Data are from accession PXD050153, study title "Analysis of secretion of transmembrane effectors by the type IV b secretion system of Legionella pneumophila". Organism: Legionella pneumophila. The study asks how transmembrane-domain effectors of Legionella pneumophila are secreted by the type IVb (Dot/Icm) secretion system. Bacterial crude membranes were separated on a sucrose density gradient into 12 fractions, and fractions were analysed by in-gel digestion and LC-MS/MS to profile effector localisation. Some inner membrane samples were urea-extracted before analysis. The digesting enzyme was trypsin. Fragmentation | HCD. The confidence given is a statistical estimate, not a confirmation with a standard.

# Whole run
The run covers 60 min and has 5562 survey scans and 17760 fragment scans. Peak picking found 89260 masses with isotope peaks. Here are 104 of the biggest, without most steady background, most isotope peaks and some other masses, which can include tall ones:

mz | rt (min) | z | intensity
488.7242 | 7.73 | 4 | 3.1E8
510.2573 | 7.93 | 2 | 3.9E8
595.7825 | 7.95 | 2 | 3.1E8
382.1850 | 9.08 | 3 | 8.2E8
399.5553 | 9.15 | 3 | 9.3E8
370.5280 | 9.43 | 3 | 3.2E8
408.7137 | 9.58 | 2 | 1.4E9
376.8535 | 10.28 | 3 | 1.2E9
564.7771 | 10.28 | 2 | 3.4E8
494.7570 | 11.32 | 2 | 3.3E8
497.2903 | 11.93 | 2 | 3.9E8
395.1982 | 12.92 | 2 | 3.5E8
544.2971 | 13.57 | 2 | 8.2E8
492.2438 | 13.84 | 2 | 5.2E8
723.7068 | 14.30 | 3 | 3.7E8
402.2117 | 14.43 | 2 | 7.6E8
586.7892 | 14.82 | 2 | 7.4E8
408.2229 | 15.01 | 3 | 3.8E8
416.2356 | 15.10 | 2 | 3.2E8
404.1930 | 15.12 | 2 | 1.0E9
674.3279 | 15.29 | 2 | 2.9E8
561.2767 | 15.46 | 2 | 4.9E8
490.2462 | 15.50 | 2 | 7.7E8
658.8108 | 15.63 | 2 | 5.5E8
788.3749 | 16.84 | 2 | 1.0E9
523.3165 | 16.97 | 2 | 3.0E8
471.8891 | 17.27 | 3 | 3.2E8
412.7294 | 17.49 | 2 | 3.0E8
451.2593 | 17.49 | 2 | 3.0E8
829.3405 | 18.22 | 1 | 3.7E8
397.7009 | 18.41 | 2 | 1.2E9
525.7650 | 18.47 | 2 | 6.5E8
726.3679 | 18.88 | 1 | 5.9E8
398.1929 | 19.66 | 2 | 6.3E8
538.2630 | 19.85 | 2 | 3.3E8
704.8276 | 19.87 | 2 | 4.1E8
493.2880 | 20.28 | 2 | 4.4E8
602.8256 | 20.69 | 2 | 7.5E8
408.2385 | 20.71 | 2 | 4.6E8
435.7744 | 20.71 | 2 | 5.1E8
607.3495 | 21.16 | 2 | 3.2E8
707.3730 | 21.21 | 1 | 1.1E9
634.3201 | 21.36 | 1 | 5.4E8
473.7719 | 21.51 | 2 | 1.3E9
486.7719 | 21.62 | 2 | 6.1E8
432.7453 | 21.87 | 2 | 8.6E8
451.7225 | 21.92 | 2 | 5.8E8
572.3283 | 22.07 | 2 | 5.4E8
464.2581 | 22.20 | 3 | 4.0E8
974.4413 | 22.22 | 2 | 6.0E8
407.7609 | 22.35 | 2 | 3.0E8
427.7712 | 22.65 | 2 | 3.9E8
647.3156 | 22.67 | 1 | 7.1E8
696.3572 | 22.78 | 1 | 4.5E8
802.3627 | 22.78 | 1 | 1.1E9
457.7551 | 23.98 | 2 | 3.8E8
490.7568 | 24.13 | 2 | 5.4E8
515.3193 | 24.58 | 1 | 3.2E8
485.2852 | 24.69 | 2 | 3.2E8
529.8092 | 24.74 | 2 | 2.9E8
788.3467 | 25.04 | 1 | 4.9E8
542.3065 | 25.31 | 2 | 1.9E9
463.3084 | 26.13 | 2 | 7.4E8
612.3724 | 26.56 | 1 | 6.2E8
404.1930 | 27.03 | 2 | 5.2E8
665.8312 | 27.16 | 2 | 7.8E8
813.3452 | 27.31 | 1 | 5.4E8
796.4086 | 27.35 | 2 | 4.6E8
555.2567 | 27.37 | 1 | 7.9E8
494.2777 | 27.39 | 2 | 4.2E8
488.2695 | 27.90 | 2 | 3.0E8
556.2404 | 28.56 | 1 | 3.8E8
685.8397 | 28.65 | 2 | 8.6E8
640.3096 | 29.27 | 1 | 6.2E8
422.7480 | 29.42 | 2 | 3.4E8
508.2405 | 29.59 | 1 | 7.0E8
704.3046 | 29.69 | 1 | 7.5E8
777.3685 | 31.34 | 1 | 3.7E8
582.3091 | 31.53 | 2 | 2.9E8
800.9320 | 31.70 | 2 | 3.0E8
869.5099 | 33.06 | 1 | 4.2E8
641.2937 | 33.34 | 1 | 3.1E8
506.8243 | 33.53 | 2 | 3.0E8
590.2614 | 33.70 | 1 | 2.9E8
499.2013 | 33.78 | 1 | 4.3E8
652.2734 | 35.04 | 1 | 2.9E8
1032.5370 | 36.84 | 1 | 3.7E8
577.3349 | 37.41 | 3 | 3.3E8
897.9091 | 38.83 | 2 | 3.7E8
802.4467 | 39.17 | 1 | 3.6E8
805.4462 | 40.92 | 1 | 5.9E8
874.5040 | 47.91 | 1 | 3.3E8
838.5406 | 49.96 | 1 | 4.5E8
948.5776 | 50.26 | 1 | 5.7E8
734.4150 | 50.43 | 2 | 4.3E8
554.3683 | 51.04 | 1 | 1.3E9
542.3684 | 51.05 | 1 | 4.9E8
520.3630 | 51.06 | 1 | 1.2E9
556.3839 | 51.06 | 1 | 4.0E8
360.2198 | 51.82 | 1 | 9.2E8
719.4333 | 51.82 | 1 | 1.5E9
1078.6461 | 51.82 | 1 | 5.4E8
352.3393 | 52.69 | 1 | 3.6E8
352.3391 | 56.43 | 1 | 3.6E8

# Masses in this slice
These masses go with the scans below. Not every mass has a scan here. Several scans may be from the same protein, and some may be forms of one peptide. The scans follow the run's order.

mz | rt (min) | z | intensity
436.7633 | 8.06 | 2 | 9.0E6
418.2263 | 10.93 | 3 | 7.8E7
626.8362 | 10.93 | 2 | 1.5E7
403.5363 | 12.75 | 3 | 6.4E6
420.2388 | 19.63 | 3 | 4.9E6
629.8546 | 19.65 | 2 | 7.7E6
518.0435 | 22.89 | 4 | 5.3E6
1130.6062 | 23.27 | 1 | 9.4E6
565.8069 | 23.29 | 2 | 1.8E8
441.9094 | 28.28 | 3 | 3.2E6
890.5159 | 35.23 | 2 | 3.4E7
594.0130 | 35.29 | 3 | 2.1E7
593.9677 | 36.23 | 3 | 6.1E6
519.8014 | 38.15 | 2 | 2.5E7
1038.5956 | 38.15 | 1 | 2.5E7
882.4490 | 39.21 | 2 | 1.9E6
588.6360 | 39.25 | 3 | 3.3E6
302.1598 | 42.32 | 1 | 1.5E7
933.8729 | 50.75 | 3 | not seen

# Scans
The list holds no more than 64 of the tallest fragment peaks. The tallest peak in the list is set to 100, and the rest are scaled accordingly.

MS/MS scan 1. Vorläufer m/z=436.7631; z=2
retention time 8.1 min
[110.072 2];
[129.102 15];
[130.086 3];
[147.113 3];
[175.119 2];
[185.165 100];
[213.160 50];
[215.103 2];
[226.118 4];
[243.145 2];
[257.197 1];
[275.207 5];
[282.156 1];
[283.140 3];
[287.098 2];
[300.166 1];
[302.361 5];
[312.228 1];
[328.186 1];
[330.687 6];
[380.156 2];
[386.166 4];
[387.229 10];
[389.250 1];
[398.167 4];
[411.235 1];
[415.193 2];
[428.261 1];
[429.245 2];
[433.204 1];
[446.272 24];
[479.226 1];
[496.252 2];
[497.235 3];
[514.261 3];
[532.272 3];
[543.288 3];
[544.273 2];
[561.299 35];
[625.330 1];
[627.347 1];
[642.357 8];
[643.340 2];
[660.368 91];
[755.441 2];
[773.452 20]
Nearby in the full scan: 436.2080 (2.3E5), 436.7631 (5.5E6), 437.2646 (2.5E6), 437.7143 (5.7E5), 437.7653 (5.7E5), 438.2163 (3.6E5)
Peptide call: VLVDGNKK 99%
Source protein: Thioesterase domain-containing protein (O6C86_03805, A0AAN2UY02)
Identified fragments:
y(1): 147.11
y(2): 275.21
y(3): 389.25
y(4): 446.27
y(5): 561.30
y(6): 660.37
y(6)++: 330.69
y(7): 773.45
y(7)++: 387.23
b(2): 213.16
b(3): 312.23
y(1)-H2O: 129.10
y(1)-NH3: 130.09
y(2)-H2O: 257.20
y(4)-H2O: 428.26
y(4)-NH3: 429.25
y(5)-H2O: 543.29
y(5)-NH3: 544.27
y(6)-H2O: 642.36
y(6)-NH3: 643.34
y(7)-H2O: 755.44
a(2): 185.17
int VD: 215.10
int NK: 243.15
int DGN: 287.10
int GNK: 300.17
int LVD: 328.19
int VDGN: 386.17
int DGNK: 415.19

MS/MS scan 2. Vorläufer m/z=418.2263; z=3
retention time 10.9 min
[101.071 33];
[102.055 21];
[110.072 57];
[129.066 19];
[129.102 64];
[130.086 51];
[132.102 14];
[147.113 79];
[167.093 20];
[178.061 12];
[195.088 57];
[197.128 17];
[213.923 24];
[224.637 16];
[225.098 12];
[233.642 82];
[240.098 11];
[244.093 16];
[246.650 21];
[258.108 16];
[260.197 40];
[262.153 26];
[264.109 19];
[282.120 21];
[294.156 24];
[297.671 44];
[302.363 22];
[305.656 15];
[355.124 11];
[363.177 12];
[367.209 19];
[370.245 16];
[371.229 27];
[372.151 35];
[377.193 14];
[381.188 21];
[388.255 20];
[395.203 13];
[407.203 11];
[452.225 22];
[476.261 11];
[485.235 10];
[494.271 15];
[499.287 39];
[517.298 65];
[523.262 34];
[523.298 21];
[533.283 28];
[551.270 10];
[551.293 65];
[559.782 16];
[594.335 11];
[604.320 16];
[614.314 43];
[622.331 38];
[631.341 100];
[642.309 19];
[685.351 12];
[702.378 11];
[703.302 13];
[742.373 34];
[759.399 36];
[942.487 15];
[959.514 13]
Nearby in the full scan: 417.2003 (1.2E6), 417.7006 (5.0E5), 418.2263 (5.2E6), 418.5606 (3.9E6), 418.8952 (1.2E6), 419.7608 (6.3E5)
Peptide call: VGHSLGANEQIK 99%
Source protein: Thioesterase domain-containing protein (O6C86_03805, A0AAN2UY02)
Identified fragments:
y(1): 147.11
y(2): 260.20
y(3): 388.26
y(4): 517.30
y(5): 631.34
y(6): 702.38
y(7): 759.40
y(9): 959.51
b(3): 294.16
b(4): 381.19
b(5): 494.27
b(6): 551.29
b(7): 622.33
y(1)-NH3: 130.09
y(3)-H2O: 370.25
y(3)-NH3: 371.23
y(4)-H2O: 499.29
y(5)-NH3: 614.31
y(6)-NH3: 685.35
y(7)-NH3: 742.37
y(9)-NH3: 942.49
b(4)-H2O: 363.18
b(5)-H2O: 476.26
b(6)-H2O: 533.28
b(7)-H2O: 604.32
a(2): 129.10
a(6): 523.30
a(7): 594.34
int GA: 129.07
int GH-CO: 167.09
int GH: 195.09
int HS: 225.10
int EQ-H2O: 240.10
int NE: 244.09
int EQ: 258.11
int GHS-H2O: 264.11
int GHS: 282.12
int NEQ: 372.15
int GHSL: 395.20
int NEQI: 485.24
immonium Q: 101.07
immonium E: 102.06
immonium H: 110.07

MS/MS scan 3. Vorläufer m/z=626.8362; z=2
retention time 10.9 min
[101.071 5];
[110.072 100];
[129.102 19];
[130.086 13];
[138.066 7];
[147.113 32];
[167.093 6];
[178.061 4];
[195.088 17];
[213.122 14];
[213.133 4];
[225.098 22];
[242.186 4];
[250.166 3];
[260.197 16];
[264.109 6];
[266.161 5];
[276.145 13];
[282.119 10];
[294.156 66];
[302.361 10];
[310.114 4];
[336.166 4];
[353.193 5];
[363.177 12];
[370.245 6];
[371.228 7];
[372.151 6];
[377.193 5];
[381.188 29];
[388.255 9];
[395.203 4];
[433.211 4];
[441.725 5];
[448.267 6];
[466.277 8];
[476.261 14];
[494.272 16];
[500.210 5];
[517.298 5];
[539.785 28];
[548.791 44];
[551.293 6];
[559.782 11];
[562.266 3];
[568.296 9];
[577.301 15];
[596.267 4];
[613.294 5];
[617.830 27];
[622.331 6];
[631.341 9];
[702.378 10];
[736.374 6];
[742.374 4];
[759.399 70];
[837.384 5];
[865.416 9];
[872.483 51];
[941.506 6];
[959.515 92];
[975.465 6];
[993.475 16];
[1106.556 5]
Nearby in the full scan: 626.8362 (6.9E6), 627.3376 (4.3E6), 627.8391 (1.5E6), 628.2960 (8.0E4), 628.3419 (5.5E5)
The same neutral mass as scan 2, in a different charge state and at about the same time. Recurring here: that scan's y(1), y(2), y(3), y(4), y(5), y(6), y(7) and y(9).
Peptide call: VGHSLGANEQIK 99%
Source protein: Thioesterase domain-containing protein (O6C86_03805, A0AAN2UY02)
Identified fragments:
y(1): 147.11
y(2): 260.20
y(3): 388.26
y(4): 517.30
y(5): 631.34
y(6): 702.38
y(7): 759.40
y(8): 872.48
y(9): 959.52
y(10)++: 548.79
y(11)++: 577.30
b(3): 294.16
b(4): 381.19
b(5): 494.27
b(6): 551.29
b(7): 622.33
b(8): 736.37
b(9): 865.42
b(9)++: 433.21
b(10): 993.48
b(11): 1106.56
y(1)-NH3: 130.09
y(2)-H2O: 242.19
y(3)-H2O: 370.25
y(3)-NH3: 371.23
y(7)-NH3: 742.37
y(9)-H2O: 941.51
y(10)-H2O++: 539.79
y(11)-H2O++: 568.30
b(4)-H2O: 363.18
b(5)-H2O: 476.26
b(10)-H2O: 975.47
a(2): 129.10
a(3): 266.16
a(4): 353.19
a(5): 466.28
p-H2O++: 617.83
int GH-CO: 167.09
int GH: 195.09
int HS: 225.10
int GHS-H2O: 264.11
int GHS: 282.12
int NEQ: 372.15
int GHSL: 395.20
immonium Q: 101.07
immonium H: 110.07

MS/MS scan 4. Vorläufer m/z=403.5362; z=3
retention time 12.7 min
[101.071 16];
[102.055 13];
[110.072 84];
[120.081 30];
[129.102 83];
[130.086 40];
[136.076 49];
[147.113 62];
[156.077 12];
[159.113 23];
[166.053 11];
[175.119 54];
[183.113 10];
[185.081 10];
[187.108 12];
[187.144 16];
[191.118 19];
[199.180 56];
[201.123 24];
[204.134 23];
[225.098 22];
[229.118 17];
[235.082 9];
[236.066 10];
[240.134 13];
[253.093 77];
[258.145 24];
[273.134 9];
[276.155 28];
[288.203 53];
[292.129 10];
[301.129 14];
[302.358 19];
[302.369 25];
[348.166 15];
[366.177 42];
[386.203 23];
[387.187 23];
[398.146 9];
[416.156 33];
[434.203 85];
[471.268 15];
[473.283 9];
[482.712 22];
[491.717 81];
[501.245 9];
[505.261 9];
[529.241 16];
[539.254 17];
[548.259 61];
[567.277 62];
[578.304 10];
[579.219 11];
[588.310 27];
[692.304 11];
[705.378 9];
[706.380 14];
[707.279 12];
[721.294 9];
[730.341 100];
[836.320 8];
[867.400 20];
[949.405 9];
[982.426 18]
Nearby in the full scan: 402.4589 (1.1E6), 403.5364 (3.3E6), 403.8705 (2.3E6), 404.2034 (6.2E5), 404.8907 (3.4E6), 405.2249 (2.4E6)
Peptide call: IIDHYYQEK 99%
Source protein: Thioesterase domain-containing protein (O6C86_03805, A0AAN2UY02)
Identified fragments:
y(1): 147.11
y(2): 276.16
y(4): 567.28
y(5): 730.34
y(6): 867.40
y(6)++: 434.20
y(7): 982.43
y(7)++: 491.72
y(8)++: 548.26
b(4)++: 240.13
y(1)-H2O: 129.10
y(1)-NH3: 130.09
y(2)-H2O: 258.15
y(3)-H2O: 386.20
y(3)-NH3: 387.19
y(7)-H2O++: 482.71
y(8)-H2O++: 539.25
a(2): 199.18
int ID-CO: 201.12
int DH-CO: 225.10
int ID: 229.12
int DH: 253.09
int HY-CO: 273.13
int YQ: 292.13
int HY: 301.13
int IDH: 366.18
int DHY: 416.16
int IDHY: 529.24
int DHYY: 579.22
immonium Q: 101.07
immonium E: 102.06
immonium H: 110.07
immonium Y: 136.08

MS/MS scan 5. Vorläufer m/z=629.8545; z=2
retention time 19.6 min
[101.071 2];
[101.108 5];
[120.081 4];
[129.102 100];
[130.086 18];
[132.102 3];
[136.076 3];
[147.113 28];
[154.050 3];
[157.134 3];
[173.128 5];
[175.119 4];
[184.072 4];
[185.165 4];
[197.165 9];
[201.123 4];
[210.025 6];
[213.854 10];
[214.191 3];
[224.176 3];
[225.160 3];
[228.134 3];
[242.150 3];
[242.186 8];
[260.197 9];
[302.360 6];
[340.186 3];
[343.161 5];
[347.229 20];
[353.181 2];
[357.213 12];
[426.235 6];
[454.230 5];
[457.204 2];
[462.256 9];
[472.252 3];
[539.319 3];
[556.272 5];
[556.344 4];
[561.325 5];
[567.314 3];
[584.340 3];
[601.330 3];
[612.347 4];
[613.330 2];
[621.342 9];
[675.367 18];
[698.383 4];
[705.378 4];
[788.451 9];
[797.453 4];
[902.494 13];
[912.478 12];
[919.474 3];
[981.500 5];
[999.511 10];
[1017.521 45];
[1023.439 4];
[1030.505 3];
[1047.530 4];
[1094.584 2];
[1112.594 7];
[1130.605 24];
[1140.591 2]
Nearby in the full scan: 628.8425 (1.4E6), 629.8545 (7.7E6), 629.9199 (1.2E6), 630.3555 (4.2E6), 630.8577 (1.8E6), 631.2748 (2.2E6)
Peptide call: KIDNINVDSIK 99%
Source protein: Thioesterase domain-containing protein (O6C86_03805, A0AAN2UY02)
Identified fragments:
y(1): 147.11
y(2): 260.20
y(3): 347.23
y(4): 462.26
y(5): 561.33
y(6): 675.37
y(7): 788.45
y(8): 902.49
y(9): 1017.52
y(10): 1130.61
b(2): 242.19
b(3): 357.21
b(5): 584.34
b(6): 698.38
b(7): 797.45
b(8): 912.48
b(9): 999.51
b(10): 1112.59
y(1)-H2O: 129.10
y(1)-NH3: 130.09
b(2)-H2O: 224.18
b(2)-NH3: 225.16
b(3)-NH3: 340.19
b(4)-NH3: 454.23
b(5)-NH3: 567.31
b(9)-H2O: 981.50
b(10)-H2O: 1094.58
a(1): 101.11
a(2): 214.19
a(5): 556.34
p-NH3++: 621.34
int SI-CO: 173.13
int SI: 201.12
int NI: 228.13
int IDN: 343.16
int DNIN: 457.20

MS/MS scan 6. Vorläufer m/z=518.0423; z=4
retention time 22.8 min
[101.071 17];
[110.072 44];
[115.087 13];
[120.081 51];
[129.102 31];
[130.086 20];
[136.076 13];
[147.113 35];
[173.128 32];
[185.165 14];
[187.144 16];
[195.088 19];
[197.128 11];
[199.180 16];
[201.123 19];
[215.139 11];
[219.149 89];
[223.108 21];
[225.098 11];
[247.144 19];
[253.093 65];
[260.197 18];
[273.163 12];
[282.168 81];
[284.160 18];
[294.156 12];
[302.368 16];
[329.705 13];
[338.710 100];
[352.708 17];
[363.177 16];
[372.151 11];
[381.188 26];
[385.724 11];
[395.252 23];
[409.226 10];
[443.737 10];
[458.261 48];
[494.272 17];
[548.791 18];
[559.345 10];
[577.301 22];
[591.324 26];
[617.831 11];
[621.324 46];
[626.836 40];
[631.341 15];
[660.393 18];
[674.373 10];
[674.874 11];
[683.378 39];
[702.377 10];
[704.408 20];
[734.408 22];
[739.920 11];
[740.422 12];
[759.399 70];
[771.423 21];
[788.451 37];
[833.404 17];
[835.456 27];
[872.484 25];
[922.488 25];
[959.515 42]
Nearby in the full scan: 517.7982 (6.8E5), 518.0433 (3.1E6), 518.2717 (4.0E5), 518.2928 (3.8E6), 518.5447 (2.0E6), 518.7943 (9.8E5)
Compared with scan 3, this peptide measures about 816.48 Da heavier. Shared peaks include that scan's y(2), y(5), y(6), y(7), y(8), y(9), y(10)++ and y(11)++.
Peptide call: DHKPIILVGHSLGANEQIK 99%
Source protein: Thioesterase domain-containing protein (O6C86_03805, A0AAN2UY02)
Identified fragments:
y(1): 147.11
y(2): 260.20
y(5): 631.34
y(6): 702.38
y(7): 759.40
y(8): 872.48
y(9): 959.52
y(10)++: 548.79
y(11)++: 577.30
y(12)++: 626.84
y(13)++: 683.38
y(14)++: 739.92
b(2): 253.09
b(3): 381.19
b(5): 591.32
b(6): 704.41
b(6)++: 352.71
y(1)-H2O: 129.10
y(1)-NH3: 130.09
y(12)-H2O++: 617.83
y(13)-H2O++: 674.37
b(3)-H2O: 363.18
a(2): 225.10
int VGH: 294.16
int NEQ: 372.15
immonium Q: 101.07
immonium H: 110.07
y(13)-H2O++ iso1: 674.87
y(14)++ iso1: 740.42

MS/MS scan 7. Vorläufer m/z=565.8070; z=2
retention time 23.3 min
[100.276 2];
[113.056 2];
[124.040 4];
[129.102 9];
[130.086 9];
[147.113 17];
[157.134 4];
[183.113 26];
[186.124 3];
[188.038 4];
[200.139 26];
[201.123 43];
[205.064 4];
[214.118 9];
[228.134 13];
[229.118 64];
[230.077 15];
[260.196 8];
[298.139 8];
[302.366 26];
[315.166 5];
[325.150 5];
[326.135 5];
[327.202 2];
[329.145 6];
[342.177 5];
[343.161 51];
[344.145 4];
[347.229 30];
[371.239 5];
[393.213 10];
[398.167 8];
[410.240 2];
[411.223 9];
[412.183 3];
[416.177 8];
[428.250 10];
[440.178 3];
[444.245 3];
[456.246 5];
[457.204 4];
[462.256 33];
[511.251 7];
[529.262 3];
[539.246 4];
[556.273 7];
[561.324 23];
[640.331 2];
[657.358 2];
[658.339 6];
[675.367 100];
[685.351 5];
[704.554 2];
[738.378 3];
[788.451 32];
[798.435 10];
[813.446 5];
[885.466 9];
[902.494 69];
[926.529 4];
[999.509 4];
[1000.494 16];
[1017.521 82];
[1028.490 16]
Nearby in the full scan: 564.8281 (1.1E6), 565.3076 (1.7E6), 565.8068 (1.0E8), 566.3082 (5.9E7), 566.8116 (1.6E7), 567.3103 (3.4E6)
Against scan 5, this peptide measures about 128.10 Da lighter. The peaks in common include that scan's y(2), y(3), y(4), y(5), y(6), y(7), y(8) and y(9). Shifted by that mass: scan 5's b(3) to 229.12 (b(2) here), b(5) to 456.25 (b(4) here).
Peptide call: IDNINVDSIK 99%
Source protein: Thioesterase domain-containing protein (O6C86_03805, A0AAN2UY02)
Identified fragments:
y(1): 147.11
y(2): 260.20
y(3): 347.23
y(4): 462.26
y(5): 561.32
y(6): 675.37
y(7): 788.45
y(8): 902.49
y(9): 1017.52
b(2): 229.12
b(3): 343.16
b(4): 456.25
y(1)-H2O: 129.10
y(1)-NH3: 130.09
y(4)-H2O: 444.25
y(6)-H2O: 657.36
y(6)-NH3: 658.34
y(8)-NH3: 885.47
y(9)-H2O: 999.51
y(9)-NH3: 1000.49
b(3)-H2O: 325.15
b(3)-NH3: 326.14
a(2): 201.12
a(3): 315.17
a(4): 428.25
int NV-CO: 186.12
int NI-CO: 200.14
int NV: 214.12
int NI: 228.13
int DN: 230.08
int INV: 327.20
int NVD: 329.15
int NIN: 342.18
int NVDS: 416.18
int DNIN: 457.20

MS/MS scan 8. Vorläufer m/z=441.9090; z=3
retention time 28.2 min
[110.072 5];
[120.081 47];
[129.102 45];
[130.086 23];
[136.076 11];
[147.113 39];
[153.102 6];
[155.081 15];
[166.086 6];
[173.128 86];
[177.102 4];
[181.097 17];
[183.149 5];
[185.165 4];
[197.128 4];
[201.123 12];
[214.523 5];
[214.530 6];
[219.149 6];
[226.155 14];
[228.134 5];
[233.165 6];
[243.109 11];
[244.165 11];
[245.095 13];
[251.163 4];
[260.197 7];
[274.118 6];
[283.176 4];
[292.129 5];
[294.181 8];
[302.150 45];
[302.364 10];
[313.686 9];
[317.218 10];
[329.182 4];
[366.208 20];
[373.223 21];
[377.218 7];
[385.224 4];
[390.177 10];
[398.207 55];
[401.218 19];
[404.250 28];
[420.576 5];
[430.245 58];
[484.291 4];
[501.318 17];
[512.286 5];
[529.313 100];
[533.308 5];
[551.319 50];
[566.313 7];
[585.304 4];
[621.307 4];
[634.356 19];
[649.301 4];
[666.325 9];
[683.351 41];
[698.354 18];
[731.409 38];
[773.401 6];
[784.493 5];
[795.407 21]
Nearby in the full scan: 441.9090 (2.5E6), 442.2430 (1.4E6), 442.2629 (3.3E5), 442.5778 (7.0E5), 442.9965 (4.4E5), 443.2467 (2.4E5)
Peptide call: KPGFVPM(+15.99)FSGLK 99%
Source protein: Thioesterase domain-containing protein (O6C86_03805, A0AAN2UY02)
Identified fragments:
y(1): 147.11
y(2): 260.20
y(3): 317.22
y(4): 404.25
y(5): 551.32
y(6): 698.35
y(7): 795.41
y(7)++: 398.21
b(2): 226.16
b(3): 283.18
b(4): 430.25
b(5): 529.31
b(6)++: 313.69
b(7): 773.40
y(1)-H2O: 129.10
y(1)-NH3: 130.09
y(5)-H2O: 533.31
y(6)-CH4SO: 634.36
y(7)-CH4SO: 731.41
y(7)-CH4SO++: 366.21
b(5)-NH3: 512.29
a(5): 501.32
p-CH4SO+++: 420.58
int PG: 155.08
int VP: 197.13
int PM(+15.99): 245.10
int FSG-H2O: 274.12
int FSG: 292.13
int PGF: 302.15
int PGFV: 401.22
int PM(+15.99)FSGL: 649.30
immonium F: 120.08

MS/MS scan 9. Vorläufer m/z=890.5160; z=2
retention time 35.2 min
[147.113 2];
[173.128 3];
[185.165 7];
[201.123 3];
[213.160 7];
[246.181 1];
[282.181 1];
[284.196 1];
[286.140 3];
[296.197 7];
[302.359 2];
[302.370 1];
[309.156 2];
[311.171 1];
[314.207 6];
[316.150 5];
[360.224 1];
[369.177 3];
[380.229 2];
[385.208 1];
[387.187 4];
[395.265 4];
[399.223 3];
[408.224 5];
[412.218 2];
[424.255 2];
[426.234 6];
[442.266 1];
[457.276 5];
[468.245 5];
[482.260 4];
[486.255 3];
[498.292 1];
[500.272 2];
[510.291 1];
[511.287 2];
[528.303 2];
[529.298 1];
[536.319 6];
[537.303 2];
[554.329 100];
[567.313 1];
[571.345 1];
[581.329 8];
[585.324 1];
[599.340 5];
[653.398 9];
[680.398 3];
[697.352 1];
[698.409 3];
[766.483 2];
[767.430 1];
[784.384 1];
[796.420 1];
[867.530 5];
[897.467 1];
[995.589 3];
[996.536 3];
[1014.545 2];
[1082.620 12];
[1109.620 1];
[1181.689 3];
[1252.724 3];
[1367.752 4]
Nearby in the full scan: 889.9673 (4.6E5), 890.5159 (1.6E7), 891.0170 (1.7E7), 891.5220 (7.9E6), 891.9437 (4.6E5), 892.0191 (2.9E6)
Peptide call: LVTVDAVSQTIVPPNVK 99%
Source protein: Thioesterase domain-containing protein (O6C86_03805, A0AAN2UY02)
Identified fragments:
y(1): 147.11
y(2): 246.18
y(3): 360.22
y(4): 457.28
y(5): 554.33
y(6): 653.40
y(7): 766.48
y(8): 867.53
y(9): 995.59
y(10): 1082.62
y(11): 1181.69
y(12): 1252.72
y(13): 1367.75
b(2): 213.16
b(3): 314.21
b(5): 528.30
b(6): 599.34
b(7): 698.41
b(10): 1014.55
y(5)-NH3: 537.30
b(3)-H2O: 296.20
b(4)-H2O: 395.27
b(5)-H2O: 510.29
b(6)-H2O: 581.33
b(7)-H2O: 680.40
b(8)-H2O: 767.43
b(10)-H2O: 996.54
b(11)-H2O: 1109.62
a(2): 185.17
a(6): 571.35
int VT-CO: 173.13
int VT: 201.12
int VDA: 286.14
int PPN: 309.16
int PNV: 311.17
int TVD: 316.15
int VDAV: 385.21
int TVDA: 387.19
int VPPN: 408.22
int QTIV: 442.27

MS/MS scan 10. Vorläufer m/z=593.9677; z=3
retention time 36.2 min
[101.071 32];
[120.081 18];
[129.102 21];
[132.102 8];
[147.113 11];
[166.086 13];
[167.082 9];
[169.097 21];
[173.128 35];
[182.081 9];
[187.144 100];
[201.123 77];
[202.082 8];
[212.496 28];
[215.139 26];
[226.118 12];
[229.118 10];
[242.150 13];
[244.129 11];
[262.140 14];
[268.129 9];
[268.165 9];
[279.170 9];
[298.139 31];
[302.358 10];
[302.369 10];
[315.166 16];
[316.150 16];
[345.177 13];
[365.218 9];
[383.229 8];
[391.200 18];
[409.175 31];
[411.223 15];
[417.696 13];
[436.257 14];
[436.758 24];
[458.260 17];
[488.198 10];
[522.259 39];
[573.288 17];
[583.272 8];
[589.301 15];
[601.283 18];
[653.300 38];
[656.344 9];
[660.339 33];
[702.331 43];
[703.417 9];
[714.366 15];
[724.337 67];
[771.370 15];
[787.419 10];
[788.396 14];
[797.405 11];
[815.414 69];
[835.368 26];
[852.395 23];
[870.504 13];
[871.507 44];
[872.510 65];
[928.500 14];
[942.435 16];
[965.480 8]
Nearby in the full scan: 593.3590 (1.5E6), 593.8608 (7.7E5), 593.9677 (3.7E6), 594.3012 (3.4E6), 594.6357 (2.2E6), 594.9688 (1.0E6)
Peptide call: TIDKDEILQAMIM(+15.99)DK 99%
Source protein: Thioesterase domain-containing protein (O6C86_03805, A0AAN2UY02)
Identified fragments:
y(1): 147.11
y(2): 262.14
y(3): 409.18
y(4): 522.26
y(5): 653.30
y(6): 724.34
y(7): 852.40
y(8): 965.48
b(2): 215.14
b(4): 458.26
b(5): 573.29
b(6): 702.33
b(7): 815.41
b(8): 928.50
y(1)-H2O: 129.10
y(2)-H2O: 244.13
y(3)-CH4SO: 345.18
y(5)-CH4SO: 589.30
y(6)-CH4SO: 660.34
y(7)-CH4SO: 788.40
y(7)-NH3: 835.37
y(7)-H2O++: 417.70
b(7)-H2O: 797.41
a(2): 187.14
a(7): 787.42
int ID-CO: 201.12
int ID: 229.12
int LQ: 242.15
int DKDE: 488.20
immonium Q: 101.07

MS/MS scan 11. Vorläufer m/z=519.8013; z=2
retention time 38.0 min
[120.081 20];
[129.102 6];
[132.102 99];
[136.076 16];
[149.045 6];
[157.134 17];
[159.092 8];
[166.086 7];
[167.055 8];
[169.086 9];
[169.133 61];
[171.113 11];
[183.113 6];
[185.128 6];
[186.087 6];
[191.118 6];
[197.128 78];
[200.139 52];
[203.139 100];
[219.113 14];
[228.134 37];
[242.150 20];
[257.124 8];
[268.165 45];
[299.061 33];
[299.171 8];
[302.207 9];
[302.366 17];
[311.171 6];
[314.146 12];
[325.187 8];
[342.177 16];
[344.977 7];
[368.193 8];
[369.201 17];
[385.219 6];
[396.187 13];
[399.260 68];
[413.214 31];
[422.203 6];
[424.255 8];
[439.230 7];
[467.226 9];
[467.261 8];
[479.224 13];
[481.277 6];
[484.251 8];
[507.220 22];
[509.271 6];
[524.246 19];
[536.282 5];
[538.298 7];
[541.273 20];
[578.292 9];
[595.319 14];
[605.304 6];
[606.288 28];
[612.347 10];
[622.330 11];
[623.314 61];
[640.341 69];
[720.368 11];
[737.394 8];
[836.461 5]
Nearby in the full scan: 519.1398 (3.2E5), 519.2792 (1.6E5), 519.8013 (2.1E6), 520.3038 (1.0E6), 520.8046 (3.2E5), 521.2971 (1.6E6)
Peptide call: NLNAAGVPVAL 99%
Source protein: Thioesterase domain-containing protein (O6C86_03805, A0AAN2UY02)
Identified fragments:
y(1): 132.10
y(2): 203.14
y(3): 302.21
y(4): 399.26
b(2): 228.13
b(3): 342.18
b(4): 413.21
b(5): 484.25
b(6): 541.27
b(7): 640.34
b(8): 737.39
b(9): 836.46
y(2)-H2O: 185.13
b(4)-NH3: 396.19
b(5)-NH3: 467.23
b(6)-NH3: 524.25
b(7)-H2O: 622.33
b(7)-NH3: 623.31
b(8)-NH3: 720.37
a(2): 200.14
a(4): 385.22
a(7): 612.35
int VP-CO: 169.13
int VA: 171.11
int NA: 186.09
int VP: 197.13
int NAA: 257.12
int PVA: 268.17
int LNA: 299.17
int NAAG: 314.15
int AGVP: 325.19

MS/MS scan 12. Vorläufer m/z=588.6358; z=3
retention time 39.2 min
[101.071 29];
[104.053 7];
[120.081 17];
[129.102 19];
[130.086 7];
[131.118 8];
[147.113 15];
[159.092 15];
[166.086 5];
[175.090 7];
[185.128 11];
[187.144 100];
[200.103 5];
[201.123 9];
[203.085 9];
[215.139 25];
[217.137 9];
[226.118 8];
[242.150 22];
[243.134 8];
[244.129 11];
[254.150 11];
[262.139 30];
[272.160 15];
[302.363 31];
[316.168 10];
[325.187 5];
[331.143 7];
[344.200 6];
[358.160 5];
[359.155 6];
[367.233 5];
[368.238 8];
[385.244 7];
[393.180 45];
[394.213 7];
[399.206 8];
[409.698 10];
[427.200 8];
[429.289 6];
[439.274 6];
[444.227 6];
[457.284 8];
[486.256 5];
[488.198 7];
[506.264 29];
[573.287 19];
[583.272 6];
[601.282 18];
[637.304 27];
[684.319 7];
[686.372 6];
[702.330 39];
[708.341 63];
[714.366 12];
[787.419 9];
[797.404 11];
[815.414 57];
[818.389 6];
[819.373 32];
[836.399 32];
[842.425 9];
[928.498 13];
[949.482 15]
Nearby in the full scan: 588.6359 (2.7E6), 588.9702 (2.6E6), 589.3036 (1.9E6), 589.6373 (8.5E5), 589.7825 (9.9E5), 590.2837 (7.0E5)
Compared with scan 10, the neutral mass is about 16.00 Da lighter. The peaks in common include scan 10's b(2), b(5), b(6), b(7), b(8), y(1) and y(2). Shifted by that mass: scan 10's y(3) to 393.18, y(4) to 506.26, y(5) to 637.30, y(6) to 708.34, y(7) to 836.40.
Peptide call: TIDKDEILQAMIMDK 99%
Source protein: Thioesterase domain-containing protein (O6C86_03805, A0AAN2UY02)
Identified fragments:
y(1): 147.11
y(2): 262.14
y(3): 393.18
y(4): 506.26
y(5): 637.30
y(6): 708.34
y(7): 836.40
y(8): 949.48
b(2): 215.14
b(5): 573.29
b(6): 702.33
b(7): 815.41
b(8): 928.50
y(1)-H2O: 129.10
y(1)-NH3: 130.09
y(2)-H2O: 244.13
y(7)-H2O: 818.39
y(7)-NH3: 819.37
y(7)-H2O++: 409.70
b(6)-H2O: 684.32
b(7)-H2O: 797.40
b(7)-H2O++: 399.21
a(2): 187.14
a(7): 787.42
int AM-CO: 175.09
int QA: 200.10
int AM: 203.09
int LQ: 242.15
int EI: 243.13
int AMI: 316.17
int QAM: 331.14
int DEI: 358.16
int DKD: 359.16
int LQAM: 444.23
int KDEI: 486.26
int DKDE: 488.20
immonium Q: 101.07
immonium M: 104.05

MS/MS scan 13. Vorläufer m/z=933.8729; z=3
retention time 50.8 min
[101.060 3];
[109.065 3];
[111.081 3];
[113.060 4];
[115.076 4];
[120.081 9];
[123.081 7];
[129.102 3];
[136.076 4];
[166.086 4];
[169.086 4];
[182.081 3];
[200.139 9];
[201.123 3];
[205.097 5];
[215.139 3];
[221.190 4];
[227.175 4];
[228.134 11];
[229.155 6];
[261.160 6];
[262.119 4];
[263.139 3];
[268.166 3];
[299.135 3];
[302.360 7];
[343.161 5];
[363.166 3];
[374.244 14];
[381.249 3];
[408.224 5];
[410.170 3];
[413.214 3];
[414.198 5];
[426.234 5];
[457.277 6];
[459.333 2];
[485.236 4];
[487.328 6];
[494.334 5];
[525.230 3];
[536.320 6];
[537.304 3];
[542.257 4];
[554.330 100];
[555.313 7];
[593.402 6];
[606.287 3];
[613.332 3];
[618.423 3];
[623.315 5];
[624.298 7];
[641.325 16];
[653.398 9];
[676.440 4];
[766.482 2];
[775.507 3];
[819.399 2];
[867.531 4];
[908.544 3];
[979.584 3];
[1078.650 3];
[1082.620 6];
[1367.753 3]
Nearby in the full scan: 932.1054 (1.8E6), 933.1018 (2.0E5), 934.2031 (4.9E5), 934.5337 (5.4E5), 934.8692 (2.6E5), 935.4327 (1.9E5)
Relative to scan 9, the neutral mass is about 1019.58 Da heavier. Recurring here: that scan's y(4), y(5), y(6), y(7), y(8), y(10) and y(13).
Peptide call: NLNAAGVPVALLVTVDAVSQTIVPPNVK 90%
Source protein: Thioesterase domain-containing protein (O6C86_03805, A0AAN2UY02)
Identified fragments:
y(4): 457.28
y(5): 554.33
y(6): 653.40
y(7): 766.48
y(8): 867.53
y(10): 1082.62
y(13): 1367.75
b(2): 228.13
b(4): 413.21
y(1)-H2O: 129.10
y(2)-NH3: 229.16
y(5)-NH3: 537.30
b(7)-NH3: 623.32
a(2): 200.14
int VT: 201.12
int TI: 215.14
int LL: 227.18
int PVA: 268.17
int PVAL: 381.25
int VPPN: 408.22
int PVALL: 494.33
int PVALLV: 593.40

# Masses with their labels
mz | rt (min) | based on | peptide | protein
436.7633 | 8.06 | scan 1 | VLVDGNKK | Thioesterase domain-containing protein (A0AAN2UY02)
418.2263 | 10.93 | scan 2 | VGHSLGANEQIK | Thioesterase domain-containing protein (A0AAN2UY02)
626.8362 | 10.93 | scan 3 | VGHSLGANEQIK | Thioesterase domain-containing protein (A0AAN2UY02)
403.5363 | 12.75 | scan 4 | IIDHYYQEK | Thioesterase domain-containing protein (A0AAN2UY02)
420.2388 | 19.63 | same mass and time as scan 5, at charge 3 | KIDNINVDSIK | Thioesterase domain-containing protein (A0AAN2UY02)
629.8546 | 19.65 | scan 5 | KIDNINVDSIK | Thioesterase domain-containing protein (A0AAN2UY02)
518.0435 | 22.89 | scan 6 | DHKPIILVGHSLGANEQIK | Thioesterase domain-containing protein (A0AAN2UY02)
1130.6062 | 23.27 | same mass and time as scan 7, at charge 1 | IDNINVDSIK | Thioesterase domain-containing protein (A0AAN2UY02)
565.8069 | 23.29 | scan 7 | IDNINVDSIK | Thioesterase domain-containing protein (A0AAN2UY02)
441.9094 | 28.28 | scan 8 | KPGFVPM(+15.99)FSGLK | Thioesterase domain-containing protein (A0AAN2UY02)
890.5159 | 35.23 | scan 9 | LVTVDAVSQTIVPPNVK | Thioesterase domain-containing protein (A0AAN2UY02)
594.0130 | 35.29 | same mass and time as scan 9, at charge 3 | LVTVDAVSQTIVPPNVK | Thioesterase domain-containing protein (A0AAN2UY02)
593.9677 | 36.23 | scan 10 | TIDKDEILQAMIM(+15.99)DK | Thioesterase domain-containing protein (A0AAN2UY02)
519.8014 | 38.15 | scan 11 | NLNAAGVPVAL | Thioesterase domain-containing protein (A0AAN2UY02)
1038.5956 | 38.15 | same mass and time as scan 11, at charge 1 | NLNAAGVPVAL | Thioesterase domain-containing protein (A0AAN2UY02)
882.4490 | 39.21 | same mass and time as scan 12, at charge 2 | TIDKDEILQAMIMDK | Thioesterase domain-containing protein (A0AAN2UY02)
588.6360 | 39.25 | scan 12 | TIDKDEILQAMIMDK | Thioesterase domain-containing protein (A0AAN2UY02)
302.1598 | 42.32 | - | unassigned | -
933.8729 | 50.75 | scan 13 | NLNAAGVPVALLVTVDAVSQTIVPPNVK | Thioesterase domain-containing protein (A0AAN2UY02)

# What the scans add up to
- Scans 1, 2, 3, 4, 5, 6, 7, 8, 9, 10, 11, 12 and 13: 11 peptides of Thioesterase domain-containing protein (O6C86_03805, A0AAN2UY02). These scans cover residues 110-137, 141-168, 175-186, 196-206, 214-228 and 232-239 of its 241 residues.